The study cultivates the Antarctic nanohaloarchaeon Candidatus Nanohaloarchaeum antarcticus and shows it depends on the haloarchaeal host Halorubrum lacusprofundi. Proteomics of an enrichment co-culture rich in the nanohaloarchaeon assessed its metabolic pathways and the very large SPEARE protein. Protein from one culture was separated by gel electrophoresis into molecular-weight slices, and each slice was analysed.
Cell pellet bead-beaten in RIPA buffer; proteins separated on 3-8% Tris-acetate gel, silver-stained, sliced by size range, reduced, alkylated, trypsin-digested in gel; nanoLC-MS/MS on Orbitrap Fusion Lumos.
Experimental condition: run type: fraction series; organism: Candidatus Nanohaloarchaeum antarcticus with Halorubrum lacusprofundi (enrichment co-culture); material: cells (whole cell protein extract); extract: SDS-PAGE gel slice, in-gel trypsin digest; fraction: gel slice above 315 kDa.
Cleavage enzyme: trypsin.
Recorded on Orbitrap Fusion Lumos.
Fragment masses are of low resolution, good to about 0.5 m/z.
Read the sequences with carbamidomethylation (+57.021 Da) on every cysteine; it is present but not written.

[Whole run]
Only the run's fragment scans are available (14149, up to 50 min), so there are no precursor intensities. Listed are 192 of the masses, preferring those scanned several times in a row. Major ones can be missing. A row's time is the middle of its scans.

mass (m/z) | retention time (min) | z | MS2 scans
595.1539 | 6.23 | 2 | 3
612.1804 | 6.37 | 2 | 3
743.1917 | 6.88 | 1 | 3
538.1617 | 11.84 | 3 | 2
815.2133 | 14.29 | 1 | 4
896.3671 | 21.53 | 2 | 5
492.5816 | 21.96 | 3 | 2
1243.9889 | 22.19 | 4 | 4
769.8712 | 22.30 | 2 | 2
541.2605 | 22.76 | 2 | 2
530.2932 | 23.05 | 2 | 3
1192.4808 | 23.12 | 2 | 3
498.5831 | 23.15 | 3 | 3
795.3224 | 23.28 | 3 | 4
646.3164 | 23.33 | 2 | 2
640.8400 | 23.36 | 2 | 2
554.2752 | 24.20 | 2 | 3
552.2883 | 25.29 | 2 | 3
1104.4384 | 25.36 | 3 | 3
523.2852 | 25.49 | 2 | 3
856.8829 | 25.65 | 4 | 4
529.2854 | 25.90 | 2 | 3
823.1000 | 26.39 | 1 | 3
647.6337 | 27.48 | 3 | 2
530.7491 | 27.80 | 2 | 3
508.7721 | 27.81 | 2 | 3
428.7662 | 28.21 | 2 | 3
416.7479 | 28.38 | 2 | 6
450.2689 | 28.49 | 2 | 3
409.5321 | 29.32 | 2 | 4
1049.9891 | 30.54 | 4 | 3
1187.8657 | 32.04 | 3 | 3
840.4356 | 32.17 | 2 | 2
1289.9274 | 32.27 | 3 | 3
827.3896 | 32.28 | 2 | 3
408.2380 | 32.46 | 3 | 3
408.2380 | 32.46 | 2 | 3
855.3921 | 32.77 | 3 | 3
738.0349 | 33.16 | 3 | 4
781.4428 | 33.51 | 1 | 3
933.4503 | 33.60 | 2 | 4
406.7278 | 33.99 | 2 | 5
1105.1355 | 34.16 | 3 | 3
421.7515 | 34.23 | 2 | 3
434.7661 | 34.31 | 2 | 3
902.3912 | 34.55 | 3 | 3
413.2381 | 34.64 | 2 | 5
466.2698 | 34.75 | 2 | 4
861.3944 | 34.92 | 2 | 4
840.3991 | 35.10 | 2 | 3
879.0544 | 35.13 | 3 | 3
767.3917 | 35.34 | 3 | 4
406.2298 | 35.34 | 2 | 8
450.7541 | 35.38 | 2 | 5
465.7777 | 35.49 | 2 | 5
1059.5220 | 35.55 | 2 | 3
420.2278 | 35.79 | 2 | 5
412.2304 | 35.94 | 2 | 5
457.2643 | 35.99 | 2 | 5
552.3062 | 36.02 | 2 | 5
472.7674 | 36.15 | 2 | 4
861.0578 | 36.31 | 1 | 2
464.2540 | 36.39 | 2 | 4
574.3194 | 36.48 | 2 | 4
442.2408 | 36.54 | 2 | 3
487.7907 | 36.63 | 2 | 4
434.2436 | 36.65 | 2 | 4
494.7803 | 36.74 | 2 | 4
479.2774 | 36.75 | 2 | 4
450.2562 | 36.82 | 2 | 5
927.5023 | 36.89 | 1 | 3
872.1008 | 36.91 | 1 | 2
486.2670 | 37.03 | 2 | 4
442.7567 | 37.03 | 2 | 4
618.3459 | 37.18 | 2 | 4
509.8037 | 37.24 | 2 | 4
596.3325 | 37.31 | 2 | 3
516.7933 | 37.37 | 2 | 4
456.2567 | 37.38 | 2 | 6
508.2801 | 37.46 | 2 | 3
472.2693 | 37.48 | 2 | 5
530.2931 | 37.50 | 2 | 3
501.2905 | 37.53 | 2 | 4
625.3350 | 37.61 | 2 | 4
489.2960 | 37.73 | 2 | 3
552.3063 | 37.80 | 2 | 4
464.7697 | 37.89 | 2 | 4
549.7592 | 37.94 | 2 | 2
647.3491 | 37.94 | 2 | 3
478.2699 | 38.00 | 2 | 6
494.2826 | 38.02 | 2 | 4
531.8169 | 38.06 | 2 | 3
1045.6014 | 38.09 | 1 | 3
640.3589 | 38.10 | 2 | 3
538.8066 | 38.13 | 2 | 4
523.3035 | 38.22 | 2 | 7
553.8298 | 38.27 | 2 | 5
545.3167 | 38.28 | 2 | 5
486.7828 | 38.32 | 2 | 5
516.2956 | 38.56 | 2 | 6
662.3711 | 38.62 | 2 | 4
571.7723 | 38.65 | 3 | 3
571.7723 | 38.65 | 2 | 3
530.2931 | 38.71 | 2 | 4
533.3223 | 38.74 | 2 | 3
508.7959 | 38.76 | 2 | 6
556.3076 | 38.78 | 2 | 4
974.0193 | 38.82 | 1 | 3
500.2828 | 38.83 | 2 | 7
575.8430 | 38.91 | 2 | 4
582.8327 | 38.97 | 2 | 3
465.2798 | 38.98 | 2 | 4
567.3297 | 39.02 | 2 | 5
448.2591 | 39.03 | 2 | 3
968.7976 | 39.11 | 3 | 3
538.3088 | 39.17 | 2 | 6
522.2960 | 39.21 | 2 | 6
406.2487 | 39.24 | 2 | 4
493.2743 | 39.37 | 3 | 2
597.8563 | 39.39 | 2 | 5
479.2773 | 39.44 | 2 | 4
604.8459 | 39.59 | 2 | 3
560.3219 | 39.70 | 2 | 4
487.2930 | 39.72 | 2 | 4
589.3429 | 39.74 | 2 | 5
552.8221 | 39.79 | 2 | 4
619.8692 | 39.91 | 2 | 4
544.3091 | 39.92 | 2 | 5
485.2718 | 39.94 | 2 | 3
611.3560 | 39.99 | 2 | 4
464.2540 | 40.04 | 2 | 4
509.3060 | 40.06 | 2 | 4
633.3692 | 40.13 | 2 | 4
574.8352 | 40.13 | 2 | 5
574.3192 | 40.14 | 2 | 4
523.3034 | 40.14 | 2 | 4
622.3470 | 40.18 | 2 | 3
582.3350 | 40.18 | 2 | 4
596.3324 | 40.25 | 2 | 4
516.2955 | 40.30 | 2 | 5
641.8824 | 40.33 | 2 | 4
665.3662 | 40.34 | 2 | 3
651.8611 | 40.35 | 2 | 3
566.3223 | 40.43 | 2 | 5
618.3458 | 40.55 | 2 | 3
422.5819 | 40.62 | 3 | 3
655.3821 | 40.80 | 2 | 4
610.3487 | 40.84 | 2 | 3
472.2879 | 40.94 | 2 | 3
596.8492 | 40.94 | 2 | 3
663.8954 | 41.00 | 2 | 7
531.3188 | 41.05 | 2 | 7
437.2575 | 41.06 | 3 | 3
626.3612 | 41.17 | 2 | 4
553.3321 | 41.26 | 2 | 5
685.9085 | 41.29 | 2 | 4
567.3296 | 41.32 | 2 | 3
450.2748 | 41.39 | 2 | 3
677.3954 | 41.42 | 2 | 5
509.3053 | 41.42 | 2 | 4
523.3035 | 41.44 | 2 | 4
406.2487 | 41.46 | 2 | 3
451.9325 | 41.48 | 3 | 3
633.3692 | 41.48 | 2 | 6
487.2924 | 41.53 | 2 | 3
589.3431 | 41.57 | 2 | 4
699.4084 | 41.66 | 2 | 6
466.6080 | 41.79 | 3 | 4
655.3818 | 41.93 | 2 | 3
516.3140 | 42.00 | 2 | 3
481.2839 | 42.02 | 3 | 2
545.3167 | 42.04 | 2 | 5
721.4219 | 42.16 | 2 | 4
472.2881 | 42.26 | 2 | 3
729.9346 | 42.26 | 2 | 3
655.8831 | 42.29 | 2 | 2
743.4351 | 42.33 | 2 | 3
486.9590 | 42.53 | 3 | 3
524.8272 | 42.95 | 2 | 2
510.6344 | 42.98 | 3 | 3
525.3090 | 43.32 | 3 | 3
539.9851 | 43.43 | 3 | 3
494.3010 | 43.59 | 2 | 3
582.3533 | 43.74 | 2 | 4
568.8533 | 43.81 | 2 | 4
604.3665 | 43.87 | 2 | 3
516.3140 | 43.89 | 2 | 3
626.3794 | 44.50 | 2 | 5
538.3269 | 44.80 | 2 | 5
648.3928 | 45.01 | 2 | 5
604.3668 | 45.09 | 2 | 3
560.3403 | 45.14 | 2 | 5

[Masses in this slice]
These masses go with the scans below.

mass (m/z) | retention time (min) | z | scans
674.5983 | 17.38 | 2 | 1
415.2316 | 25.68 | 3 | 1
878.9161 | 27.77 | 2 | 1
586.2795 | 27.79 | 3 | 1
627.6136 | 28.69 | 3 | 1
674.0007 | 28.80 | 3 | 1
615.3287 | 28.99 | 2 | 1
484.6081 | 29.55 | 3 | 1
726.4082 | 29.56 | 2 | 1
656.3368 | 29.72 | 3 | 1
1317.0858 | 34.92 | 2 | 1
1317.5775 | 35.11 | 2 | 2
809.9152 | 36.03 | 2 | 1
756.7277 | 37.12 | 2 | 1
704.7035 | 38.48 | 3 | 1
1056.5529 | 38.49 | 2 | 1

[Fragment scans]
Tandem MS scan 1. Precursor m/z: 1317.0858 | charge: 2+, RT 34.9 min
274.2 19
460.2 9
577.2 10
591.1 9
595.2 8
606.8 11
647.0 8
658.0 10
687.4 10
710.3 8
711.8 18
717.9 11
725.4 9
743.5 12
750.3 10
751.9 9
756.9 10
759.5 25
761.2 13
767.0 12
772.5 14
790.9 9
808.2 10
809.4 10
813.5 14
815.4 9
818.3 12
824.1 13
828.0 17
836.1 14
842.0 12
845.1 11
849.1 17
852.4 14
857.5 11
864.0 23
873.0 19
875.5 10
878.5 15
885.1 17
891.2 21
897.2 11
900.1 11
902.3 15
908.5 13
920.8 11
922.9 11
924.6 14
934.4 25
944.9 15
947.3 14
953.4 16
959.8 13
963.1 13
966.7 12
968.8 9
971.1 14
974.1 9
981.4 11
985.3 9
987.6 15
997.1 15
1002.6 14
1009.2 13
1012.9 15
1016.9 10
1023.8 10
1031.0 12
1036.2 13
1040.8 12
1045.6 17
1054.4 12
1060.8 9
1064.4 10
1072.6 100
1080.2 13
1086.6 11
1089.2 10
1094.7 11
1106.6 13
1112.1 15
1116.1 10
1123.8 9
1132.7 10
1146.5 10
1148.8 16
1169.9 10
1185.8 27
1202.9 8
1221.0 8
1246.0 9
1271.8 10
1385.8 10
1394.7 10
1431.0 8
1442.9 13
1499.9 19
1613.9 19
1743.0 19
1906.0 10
Interpretation: TGSGFYDYENGGAEIPTDAIDADVR
Probability correct: 99%
Marked peaks:
  274.2 y2
  460.2 y4
  658.0 y12++
  710.3 b7-H2O
  759.5 y7
  857.5 y8-NH3
  1072.6 y10
  1106.6 a10
  1185.8 y11
  1385.8 y13
  1442.9 y14
  1499.9 y15
  1613.9 y16
  1743.0 y17
  1906.0 y18

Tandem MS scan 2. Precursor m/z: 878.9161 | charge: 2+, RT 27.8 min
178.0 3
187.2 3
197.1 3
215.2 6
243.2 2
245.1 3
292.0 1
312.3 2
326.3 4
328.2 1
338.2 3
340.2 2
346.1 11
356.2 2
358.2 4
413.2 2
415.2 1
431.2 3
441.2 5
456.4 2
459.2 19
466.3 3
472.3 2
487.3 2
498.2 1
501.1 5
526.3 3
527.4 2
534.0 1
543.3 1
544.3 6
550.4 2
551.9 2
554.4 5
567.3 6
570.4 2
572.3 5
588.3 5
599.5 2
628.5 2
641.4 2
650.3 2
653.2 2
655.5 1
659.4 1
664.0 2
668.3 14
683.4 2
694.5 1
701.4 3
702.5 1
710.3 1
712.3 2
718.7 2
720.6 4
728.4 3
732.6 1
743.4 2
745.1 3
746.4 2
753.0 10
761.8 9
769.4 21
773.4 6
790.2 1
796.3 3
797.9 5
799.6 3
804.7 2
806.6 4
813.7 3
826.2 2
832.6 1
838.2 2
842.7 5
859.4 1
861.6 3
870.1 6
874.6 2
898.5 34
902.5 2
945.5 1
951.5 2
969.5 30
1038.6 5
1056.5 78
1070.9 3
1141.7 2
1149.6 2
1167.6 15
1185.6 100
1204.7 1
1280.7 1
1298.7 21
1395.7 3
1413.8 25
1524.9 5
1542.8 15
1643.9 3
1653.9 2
Interpretation: LTEDIESAETTTQYR
Probability correct: 99%
Marked peaks:
  187.2 a2
  197.1 b2-H2O
  215.2 b2
  326.3 b3-H2O
  338.2 y2
  431.2 a4
  441.2 b4-H2O
  459.2 b4
  466.3 y3
  544.3 a5
  554.4 b5-H2O
  567.3 y4
  572.3 b5
  668.3 y5
  683.4 b6-H2O
  701.4 b6
  702.5 b6 isotope
  769.4 y6
  859.4 b8
  870.1 prec-H2O++
  898.5 y7
  951.5 y8-H2O
  969.5 y8
  1038.6 y9-H2O
  1056.5 y9
  1167.6 y10-H2O
  1185.6 y10
  1298.7 y11
  1395.7 y12-H2O
  1413.8 y12
  1524.9 y13-H2O
  1542.8 y13
  1643.9 y14

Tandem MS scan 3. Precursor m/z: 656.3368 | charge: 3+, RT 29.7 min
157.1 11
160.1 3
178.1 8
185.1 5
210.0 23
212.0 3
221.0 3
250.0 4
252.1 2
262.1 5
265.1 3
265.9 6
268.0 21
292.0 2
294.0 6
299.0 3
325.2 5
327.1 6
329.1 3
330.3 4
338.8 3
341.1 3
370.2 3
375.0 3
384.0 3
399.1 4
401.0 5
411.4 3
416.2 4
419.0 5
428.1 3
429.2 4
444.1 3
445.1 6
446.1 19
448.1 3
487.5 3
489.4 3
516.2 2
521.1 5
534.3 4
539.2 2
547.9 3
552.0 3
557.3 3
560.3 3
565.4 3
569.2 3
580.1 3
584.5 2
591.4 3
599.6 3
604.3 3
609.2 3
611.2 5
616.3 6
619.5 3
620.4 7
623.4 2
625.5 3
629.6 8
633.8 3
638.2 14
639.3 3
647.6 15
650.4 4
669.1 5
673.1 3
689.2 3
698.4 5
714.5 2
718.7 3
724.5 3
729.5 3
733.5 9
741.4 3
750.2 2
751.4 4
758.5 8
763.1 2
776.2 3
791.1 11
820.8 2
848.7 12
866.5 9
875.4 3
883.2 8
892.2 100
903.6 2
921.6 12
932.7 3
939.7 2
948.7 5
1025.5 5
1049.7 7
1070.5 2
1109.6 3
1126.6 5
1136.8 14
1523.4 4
Interpretation: ALSDDESISKYTPTAQLK
Probability correct: 99%
Marked peaks:
  157.1 a2
  185.1 b2
  625.5 y11++
  669.1 y12++
  733.5 y13++
  758.5 y7
  791.1 y14++
  848.7 y15++
  883.2 y16-H2O++
  892.2 y16++
  903.6 y8-H2O
  921.6 y8
  948.7 y17++
  1049.7 y9
  1136.8 y10

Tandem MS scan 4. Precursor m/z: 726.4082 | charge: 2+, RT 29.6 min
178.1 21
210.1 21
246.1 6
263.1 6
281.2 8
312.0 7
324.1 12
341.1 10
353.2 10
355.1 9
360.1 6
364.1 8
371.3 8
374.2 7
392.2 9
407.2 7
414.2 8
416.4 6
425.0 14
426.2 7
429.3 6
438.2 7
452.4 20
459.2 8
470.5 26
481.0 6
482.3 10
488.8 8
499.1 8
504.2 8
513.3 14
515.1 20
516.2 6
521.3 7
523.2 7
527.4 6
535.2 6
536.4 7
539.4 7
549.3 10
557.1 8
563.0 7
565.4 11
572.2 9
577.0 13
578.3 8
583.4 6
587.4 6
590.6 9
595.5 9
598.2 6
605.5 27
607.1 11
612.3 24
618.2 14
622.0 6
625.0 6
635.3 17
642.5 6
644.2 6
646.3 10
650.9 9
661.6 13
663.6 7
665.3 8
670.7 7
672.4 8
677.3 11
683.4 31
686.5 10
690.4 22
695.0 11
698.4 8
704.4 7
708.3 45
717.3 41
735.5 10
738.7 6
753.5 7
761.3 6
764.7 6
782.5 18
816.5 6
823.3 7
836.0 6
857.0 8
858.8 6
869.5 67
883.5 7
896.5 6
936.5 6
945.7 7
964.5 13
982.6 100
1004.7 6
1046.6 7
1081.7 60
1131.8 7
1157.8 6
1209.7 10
Interpretation: ELKVISVAGYSGTK
Probability correct: 99%
Marked peaks:
  353.2 b3-H2O
  371.3 b3
  374.2 y4-H2O
  392.2 y4
  452.4 b4-H2O
  470.5 b4
  565.4 b5-H2O
  583.4 b5
  605.5 y12++
  612.3 y6
  642.5 a6
  683.4 y7
  717.3 prec-H2O++
  782.5 y8
  869.5 y9
  982.6 y10
  1081.7 y11
  1209.7 y12

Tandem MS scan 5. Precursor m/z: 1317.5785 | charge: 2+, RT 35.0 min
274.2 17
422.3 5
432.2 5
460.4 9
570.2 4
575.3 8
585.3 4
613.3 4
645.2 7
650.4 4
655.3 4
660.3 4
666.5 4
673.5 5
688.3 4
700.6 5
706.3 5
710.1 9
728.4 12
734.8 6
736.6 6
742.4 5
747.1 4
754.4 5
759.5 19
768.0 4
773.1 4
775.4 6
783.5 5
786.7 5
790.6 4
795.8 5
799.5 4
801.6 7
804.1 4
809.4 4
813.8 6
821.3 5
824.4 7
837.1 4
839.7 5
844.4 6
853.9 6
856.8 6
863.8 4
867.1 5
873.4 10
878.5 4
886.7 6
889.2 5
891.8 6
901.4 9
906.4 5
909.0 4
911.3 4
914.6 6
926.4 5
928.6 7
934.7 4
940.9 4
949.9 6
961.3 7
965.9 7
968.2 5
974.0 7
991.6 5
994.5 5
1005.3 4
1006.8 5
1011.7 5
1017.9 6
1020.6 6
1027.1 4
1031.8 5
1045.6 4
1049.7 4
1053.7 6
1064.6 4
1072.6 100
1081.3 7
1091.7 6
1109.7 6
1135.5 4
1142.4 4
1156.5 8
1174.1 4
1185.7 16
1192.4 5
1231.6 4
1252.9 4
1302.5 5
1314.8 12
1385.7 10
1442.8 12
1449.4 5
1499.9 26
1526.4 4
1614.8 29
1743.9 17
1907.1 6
Compared with scan 1, the neutral mass is about 0.99 Da heavier. Shared peaks include scan 1's y2, y4, y7, y10, y11, y13, y14 and y15.
Interpretation: TGSGFYDYEN(+0.98)GGAEIPTDAIDADVR
Probability correct: 99%
Marked peaks:
  274.2 y2
  422.3 a5
  432.2 b5-H2O
  460.4 y4
  575.3 y5
  585.3 a6
  613.3 b6
  728.4 b7
  759.5 y7
  873.4 b8-H2O
  1020.6 b9
  1072.6 y10
  1135.5 b10
  1185.7 y11
  1231.6 b12-H2O
  1302.5 b13-H2O
  1314.8 y12
  1385.7 y13
  1442.8 y14
  1499.9 y15
  1614.8 y16
  1743.9 y17

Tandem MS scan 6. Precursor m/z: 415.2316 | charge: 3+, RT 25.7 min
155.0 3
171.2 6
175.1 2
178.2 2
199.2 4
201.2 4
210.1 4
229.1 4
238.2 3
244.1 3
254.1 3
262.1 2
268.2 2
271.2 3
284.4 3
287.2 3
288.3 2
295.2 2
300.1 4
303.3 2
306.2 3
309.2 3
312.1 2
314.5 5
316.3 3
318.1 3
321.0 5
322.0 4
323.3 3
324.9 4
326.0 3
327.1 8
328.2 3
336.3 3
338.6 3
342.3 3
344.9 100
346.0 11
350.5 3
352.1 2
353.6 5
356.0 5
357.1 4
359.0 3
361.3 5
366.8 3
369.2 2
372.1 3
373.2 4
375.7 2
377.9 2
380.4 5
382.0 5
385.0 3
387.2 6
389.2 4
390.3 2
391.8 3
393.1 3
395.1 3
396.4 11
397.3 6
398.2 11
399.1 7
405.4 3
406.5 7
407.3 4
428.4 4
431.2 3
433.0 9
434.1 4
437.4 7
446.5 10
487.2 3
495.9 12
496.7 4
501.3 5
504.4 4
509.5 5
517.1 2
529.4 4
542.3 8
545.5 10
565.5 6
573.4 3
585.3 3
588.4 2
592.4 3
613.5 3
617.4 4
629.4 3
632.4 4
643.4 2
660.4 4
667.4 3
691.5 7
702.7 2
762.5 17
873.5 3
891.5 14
Interpretation: GPVVEAGFRSPK
Probability correct: 95%
Marked peaks:
  155.0 b2
  254.1 b3
  396.4 y11+++
  446.5 y8++
  495.9 y9++
  545.5 y10++
  691.5 y6
  762.5 y7
  891.5 y8

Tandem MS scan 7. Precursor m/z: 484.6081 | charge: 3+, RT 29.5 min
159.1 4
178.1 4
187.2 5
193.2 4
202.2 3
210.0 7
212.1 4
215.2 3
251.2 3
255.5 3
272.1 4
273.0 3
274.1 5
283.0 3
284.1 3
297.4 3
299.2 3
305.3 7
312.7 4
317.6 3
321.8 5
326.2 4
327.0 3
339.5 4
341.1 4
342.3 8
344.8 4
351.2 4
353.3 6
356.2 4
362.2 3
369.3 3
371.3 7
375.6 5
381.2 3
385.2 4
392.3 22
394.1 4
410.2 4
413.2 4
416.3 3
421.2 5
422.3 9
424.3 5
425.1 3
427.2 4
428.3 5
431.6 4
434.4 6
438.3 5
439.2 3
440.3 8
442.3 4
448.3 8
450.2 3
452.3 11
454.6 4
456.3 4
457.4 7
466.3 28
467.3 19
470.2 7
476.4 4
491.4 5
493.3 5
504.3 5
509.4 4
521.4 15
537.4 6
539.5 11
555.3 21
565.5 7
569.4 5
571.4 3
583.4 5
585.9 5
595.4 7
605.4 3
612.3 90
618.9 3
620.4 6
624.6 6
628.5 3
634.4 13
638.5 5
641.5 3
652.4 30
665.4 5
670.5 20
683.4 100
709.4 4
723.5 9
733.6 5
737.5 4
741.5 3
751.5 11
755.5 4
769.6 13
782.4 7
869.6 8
Same neutral mass as scan 4, in a different charge state and at about the same time. The peaks in common include that scan's b3, b4, b5, y4, y6, y7, y8 and y9.
Interpretation: ELKVISVAGYSGTK
Probability correct: 99%
Marked peaks:
  215.2 a2
  305.3 y3
  371.3 b3
  392.3 y4
  440.3 b9-H2O++
  452.3 b4-H2O
  470.2 b4
  555.3 y5
  583.4 b5
  612.3 y6
  652.4 b6-H2O
  670.5 b6
  683.4 y7
  751.5 b7-H2O
  769.6 b7
  782.4 y8
  869.6 y9

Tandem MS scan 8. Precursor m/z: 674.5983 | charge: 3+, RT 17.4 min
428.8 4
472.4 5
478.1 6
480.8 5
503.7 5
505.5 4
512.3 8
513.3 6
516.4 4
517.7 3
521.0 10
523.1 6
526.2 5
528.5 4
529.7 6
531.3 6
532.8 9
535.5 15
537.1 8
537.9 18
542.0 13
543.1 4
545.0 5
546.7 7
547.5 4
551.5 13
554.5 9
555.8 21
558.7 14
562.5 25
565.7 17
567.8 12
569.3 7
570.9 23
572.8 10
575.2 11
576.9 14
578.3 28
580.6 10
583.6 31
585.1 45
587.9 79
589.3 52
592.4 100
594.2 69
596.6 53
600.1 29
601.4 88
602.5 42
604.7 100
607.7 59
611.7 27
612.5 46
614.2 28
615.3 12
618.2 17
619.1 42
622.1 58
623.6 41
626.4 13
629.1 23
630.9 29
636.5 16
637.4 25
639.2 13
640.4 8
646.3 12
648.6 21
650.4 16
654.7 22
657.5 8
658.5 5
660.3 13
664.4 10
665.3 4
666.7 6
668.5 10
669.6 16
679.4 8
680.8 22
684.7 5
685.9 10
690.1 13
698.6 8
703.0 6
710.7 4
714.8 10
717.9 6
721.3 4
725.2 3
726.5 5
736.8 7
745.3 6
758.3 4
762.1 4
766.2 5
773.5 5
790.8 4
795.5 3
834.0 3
Interpretation: unidentified

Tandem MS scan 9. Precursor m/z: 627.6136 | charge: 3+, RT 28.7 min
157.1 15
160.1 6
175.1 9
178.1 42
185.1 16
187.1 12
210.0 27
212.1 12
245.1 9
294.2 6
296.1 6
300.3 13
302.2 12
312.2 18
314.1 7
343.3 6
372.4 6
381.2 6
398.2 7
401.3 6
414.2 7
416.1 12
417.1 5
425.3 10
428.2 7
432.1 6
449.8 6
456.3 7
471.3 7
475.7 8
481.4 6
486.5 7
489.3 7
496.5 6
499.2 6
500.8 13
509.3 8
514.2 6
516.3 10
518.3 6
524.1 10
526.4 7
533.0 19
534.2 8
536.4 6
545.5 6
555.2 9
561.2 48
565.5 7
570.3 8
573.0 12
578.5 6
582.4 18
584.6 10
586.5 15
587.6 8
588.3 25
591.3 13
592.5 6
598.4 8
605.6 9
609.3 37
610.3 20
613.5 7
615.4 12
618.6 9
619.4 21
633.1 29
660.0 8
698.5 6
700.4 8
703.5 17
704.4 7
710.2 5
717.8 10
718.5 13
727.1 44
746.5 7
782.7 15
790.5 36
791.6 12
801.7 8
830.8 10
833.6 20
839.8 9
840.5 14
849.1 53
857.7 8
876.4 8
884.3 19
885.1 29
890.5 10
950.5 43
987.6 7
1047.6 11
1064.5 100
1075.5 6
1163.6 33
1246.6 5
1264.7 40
Interpretation: LADEGMTVNCSDYLHR
Probability correct: 99%
Marked peaks:
  175.1 y1
  185.1 b2
  294.2 y2-H2O
  300.3 b3
  312.2 y2
  401.3 a4
  425.3 y3
  475.7 y7++
  533.0 y8++
  582.4 y9++
  588.3 y4
  633.1 y10++
  698.5 y11++
  700.4 b7-H2O
  703.5 y5
  704.4 y5 isotope
  727.1 y12++
  790.5 y6
  849.1 y14++
  950.5 y7
  1064.5 y8
  1163.6 y9
  1246.6 y10-H2O
  1264.7 y10

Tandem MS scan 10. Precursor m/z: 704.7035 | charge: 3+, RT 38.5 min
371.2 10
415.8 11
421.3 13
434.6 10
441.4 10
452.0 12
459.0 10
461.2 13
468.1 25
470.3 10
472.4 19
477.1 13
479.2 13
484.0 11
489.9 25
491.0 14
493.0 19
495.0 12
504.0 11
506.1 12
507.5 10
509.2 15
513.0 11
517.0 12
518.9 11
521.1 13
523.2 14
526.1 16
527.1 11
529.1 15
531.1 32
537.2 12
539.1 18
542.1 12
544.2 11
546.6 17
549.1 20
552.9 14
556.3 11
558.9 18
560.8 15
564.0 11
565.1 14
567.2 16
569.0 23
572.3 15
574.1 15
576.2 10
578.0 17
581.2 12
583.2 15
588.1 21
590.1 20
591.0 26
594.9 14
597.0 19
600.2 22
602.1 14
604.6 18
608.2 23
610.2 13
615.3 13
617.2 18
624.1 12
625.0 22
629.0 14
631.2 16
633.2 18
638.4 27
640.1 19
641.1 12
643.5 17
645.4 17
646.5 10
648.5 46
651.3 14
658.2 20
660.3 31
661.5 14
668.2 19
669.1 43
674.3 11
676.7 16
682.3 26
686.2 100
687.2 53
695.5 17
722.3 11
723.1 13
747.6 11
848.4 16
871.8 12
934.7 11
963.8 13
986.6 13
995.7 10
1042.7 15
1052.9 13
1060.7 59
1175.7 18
Interpretation: GIAEPAVAEVDPDTVVQFVR
Probability correct: 99%
Marked peaks:
  371.2 b4
  421.3 y3
  531.1 y9++
  638.4 b7
  648.5 y5
  747.6 y6
  848.4 y7
  1060.7 y9
  1175.7 y10

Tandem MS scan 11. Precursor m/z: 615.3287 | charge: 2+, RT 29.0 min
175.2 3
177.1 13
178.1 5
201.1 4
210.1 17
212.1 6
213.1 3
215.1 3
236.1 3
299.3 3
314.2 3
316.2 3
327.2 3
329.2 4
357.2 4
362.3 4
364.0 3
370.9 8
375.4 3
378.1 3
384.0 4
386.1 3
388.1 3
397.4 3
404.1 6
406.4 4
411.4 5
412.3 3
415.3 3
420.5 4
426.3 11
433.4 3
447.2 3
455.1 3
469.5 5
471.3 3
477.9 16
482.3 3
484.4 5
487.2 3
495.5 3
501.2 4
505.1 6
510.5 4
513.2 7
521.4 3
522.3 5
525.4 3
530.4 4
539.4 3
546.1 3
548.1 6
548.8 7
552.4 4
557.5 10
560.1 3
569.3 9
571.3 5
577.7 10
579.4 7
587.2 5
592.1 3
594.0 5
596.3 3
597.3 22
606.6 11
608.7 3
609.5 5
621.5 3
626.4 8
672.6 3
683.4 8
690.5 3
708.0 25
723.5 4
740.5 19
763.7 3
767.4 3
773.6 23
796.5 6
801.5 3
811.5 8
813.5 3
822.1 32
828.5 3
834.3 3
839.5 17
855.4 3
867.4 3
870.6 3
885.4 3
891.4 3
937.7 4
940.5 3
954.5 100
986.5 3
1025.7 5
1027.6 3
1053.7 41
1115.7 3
Interpretation: LRNELNVDVTG
Probability correct: 85%
Other possibilities: none of these - 15%
Marked peaks:
  177.1 y2
  370.9 b6++
  477.9 b8++
  513.2 b4
  577.7 b10++
  606.6 prec-H2O++
  626.4 b5
  723.5 b6-NH3
  740.5 b6
  828.5 y8-H2O
  839.5 b7
  954.5 b8
  1053.7 b9

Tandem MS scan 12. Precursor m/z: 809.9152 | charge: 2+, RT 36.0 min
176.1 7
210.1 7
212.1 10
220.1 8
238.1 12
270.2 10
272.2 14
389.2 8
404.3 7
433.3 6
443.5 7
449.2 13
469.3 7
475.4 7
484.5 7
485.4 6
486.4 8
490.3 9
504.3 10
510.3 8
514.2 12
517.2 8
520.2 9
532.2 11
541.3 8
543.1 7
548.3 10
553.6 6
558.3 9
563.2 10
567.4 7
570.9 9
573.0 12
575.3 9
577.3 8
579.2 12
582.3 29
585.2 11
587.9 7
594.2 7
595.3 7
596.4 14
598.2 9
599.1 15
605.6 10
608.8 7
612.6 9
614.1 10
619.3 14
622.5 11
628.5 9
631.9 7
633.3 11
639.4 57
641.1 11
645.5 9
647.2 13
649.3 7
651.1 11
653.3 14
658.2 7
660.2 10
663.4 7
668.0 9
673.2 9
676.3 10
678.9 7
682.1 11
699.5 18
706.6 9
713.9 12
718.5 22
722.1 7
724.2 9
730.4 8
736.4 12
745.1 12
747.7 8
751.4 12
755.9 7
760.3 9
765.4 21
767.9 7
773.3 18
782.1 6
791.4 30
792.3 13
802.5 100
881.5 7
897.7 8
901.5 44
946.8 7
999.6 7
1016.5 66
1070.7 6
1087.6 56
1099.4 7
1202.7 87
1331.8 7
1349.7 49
Interpretation: VGLFDADVYGPNVPR
Probability correct: 99%
Marked peaks:
  270.2 b3
  272.2 y2
  389.2 a4
  504.3 a5
  532.2 b5
  582.3 y5
  639.4 y6
  718.5 b7
  802.5 y7
  901.5 y8
  999.6 y9-NH3
  1016.5 y9
  1087.6 y10
  1202.7 y11
  1331.8 y12-H2O
  1349.7 y12

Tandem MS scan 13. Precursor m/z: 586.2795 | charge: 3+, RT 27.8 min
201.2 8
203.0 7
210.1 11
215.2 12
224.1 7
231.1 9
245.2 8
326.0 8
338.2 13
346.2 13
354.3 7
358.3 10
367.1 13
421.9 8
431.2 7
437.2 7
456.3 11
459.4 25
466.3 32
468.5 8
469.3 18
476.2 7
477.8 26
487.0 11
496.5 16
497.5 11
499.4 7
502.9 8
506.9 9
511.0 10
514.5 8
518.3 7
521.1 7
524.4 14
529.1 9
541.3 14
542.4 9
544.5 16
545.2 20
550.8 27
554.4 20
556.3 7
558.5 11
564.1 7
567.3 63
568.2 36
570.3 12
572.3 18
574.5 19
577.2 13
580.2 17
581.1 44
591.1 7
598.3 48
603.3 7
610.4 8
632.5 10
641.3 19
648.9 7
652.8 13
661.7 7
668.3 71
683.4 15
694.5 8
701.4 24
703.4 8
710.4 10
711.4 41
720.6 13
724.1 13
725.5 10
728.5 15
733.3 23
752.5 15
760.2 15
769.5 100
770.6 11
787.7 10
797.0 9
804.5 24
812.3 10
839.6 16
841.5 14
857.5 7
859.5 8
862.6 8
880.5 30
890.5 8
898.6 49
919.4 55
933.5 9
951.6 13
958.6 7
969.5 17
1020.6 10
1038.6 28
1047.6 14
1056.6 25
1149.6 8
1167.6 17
Same neutral mass as scan 2, at another charge and at about the same time. The peaks in common include that scan's y2, y3, y4, y5, y6, y7, y8 and y9.
Interpretation: LTEDIESAETTTQYR
Probability correct: 99%
Marked peaks:
  215.2 b2
  338.2 y2
  431.2 a4
  459.4 b4
  466.3 y3
  529.1 y9++
  545.2 b10++
  554.4 b5-H2O
  567.3 y4
  572.3 b5
  668.3 y5
  683.4 b6-H2O
  701.4 b6
  710.4 b13++
  769.5 y6
  770.6 y6 isotope
  859.5 b8
  898.6 y7
  969.5 y8
  1056.6 y9

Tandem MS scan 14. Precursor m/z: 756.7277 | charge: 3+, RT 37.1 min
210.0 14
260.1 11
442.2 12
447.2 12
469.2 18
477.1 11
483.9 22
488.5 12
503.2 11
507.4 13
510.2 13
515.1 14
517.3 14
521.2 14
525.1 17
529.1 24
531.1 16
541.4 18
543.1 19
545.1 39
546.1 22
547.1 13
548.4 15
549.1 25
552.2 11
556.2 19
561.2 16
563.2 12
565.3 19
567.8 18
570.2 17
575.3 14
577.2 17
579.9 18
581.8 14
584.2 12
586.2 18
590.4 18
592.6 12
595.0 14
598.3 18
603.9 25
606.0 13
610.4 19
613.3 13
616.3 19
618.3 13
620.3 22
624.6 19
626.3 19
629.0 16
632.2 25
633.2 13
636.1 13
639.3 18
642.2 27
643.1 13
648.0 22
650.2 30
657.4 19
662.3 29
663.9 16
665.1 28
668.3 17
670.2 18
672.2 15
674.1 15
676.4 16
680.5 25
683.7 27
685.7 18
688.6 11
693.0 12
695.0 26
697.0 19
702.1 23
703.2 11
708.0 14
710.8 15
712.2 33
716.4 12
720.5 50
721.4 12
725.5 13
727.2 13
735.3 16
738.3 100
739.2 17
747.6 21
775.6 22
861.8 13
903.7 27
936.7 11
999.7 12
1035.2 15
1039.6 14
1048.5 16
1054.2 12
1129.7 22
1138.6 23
Interpretation: TAADFLKNYNPEQILVTSSR at M+1
Probability correct: 35%
Other possibilities: none of these - 65%
Marked peaks:
  565.3 y10++
  662.3 y6
  738.3 b13-H2O++ or b13-NH3++
  775.6 y7
  903.7 y8
  1129.7 y10
  1138.6 b10

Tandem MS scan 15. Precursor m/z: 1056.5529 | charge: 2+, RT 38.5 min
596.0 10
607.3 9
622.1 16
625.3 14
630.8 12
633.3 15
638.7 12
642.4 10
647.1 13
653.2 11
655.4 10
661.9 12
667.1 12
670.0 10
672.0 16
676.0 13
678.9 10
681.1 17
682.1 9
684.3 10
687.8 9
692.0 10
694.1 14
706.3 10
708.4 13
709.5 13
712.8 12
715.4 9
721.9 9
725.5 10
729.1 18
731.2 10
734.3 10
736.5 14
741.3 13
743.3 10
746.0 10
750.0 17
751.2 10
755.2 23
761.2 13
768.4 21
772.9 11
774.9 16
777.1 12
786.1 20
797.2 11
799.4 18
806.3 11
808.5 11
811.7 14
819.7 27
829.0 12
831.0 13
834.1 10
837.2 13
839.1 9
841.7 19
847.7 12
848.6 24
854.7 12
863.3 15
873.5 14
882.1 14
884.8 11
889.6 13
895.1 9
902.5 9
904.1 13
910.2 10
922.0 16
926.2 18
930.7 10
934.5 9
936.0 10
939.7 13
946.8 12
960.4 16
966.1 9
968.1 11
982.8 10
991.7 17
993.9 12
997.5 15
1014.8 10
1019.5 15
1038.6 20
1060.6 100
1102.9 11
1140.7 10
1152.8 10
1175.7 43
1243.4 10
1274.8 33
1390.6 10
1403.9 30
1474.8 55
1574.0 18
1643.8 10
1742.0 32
Same neutral mass as scan 10, at another charge and at about the same time. The peaks in common include scan 10's y7, y9 and y10.
Interpretation: GIAEPAVAEVDPDTVVQFVR
Probability correct: 90%
Marked peaks:
  709.5 b8
  848.6 y7
  1060.6 y9
  1175.7 y10
  1274.8 y11
  1403.9 y12
  1474.8 y13
  1574.0 y14
  1742.0 y16

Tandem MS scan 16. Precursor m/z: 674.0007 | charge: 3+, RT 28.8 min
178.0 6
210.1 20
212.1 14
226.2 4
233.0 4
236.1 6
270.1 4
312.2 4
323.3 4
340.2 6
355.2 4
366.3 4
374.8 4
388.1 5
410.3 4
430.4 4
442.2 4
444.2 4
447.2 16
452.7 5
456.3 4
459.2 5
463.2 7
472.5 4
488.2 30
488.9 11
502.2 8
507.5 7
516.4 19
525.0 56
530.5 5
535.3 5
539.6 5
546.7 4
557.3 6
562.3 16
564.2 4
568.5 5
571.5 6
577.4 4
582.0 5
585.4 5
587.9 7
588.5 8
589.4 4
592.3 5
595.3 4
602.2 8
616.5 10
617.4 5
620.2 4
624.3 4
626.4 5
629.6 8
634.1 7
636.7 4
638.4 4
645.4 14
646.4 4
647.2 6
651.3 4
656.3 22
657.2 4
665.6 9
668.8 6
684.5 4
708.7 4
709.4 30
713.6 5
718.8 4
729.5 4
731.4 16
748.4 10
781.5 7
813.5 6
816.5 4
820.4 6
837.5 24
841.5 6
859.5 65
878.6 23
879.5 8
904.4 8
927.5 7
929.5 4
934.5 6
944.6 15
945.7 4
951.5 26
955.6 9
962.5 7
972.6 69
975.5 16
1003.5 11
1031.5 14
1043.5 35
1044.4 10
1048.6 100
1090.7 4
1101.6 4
Interpretation: KPQYVDQIPNQFDGNTR
Probability correct: 99%
Marked peaks:
  226.2 b2
  447.2 y4
  525.0 y9++
  562.3 y5
  616.5 b5
  617.4 b5 isotope
  645.4 y11++
  656.3 b11++
  709.4 y6
  731.4 b6
  820.4 y7-NH3
  837.5 y7
  841.5 b7-H2O
  859.5 b7
  951.5 y8
  972.6 b8
  1031.5 y9-NH3
  1048.6 y9

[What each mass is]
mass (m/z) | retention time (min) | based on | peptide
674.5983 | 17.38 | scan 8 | unassigned
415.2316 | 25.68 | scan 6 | GPVVEAGFRSPK
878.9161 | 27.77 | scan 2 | LTEDIESAETTTQYR
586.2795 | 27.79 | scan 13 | LTEDIESAETTTQYR
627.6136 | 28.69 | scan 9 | LADEGMTVNCSDYLHR
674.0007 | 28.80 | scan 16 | KPQYVDQIPNQFDGNTR
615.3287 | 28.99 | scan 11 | LRNELNVDVTG
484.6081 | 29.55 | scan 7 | ELKVISVAGYSGTK
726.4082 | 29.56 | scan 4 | ELKVISVAGYSGTK
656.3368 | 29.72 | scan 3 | ALSDDESISKYTPTAQLK
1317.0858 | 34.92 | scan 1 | TGSGFYDYENGGAEIPTDAIDADVR
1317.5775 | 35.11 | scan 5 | TGSGFYDYEN(+0.98)GGAEIPTDAIDADVR
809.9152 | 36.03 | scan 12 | VGLFDADVYGPNVPR
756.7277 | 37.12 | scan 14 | TAADFLKNYNPEQILVTSSR at M+1 (only a guess)
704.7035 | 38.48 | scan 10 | GIAEPAVAEVDPDTVVQFVR
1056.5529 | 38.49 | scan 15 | GIAEPAVAEVDPDTVVQFVR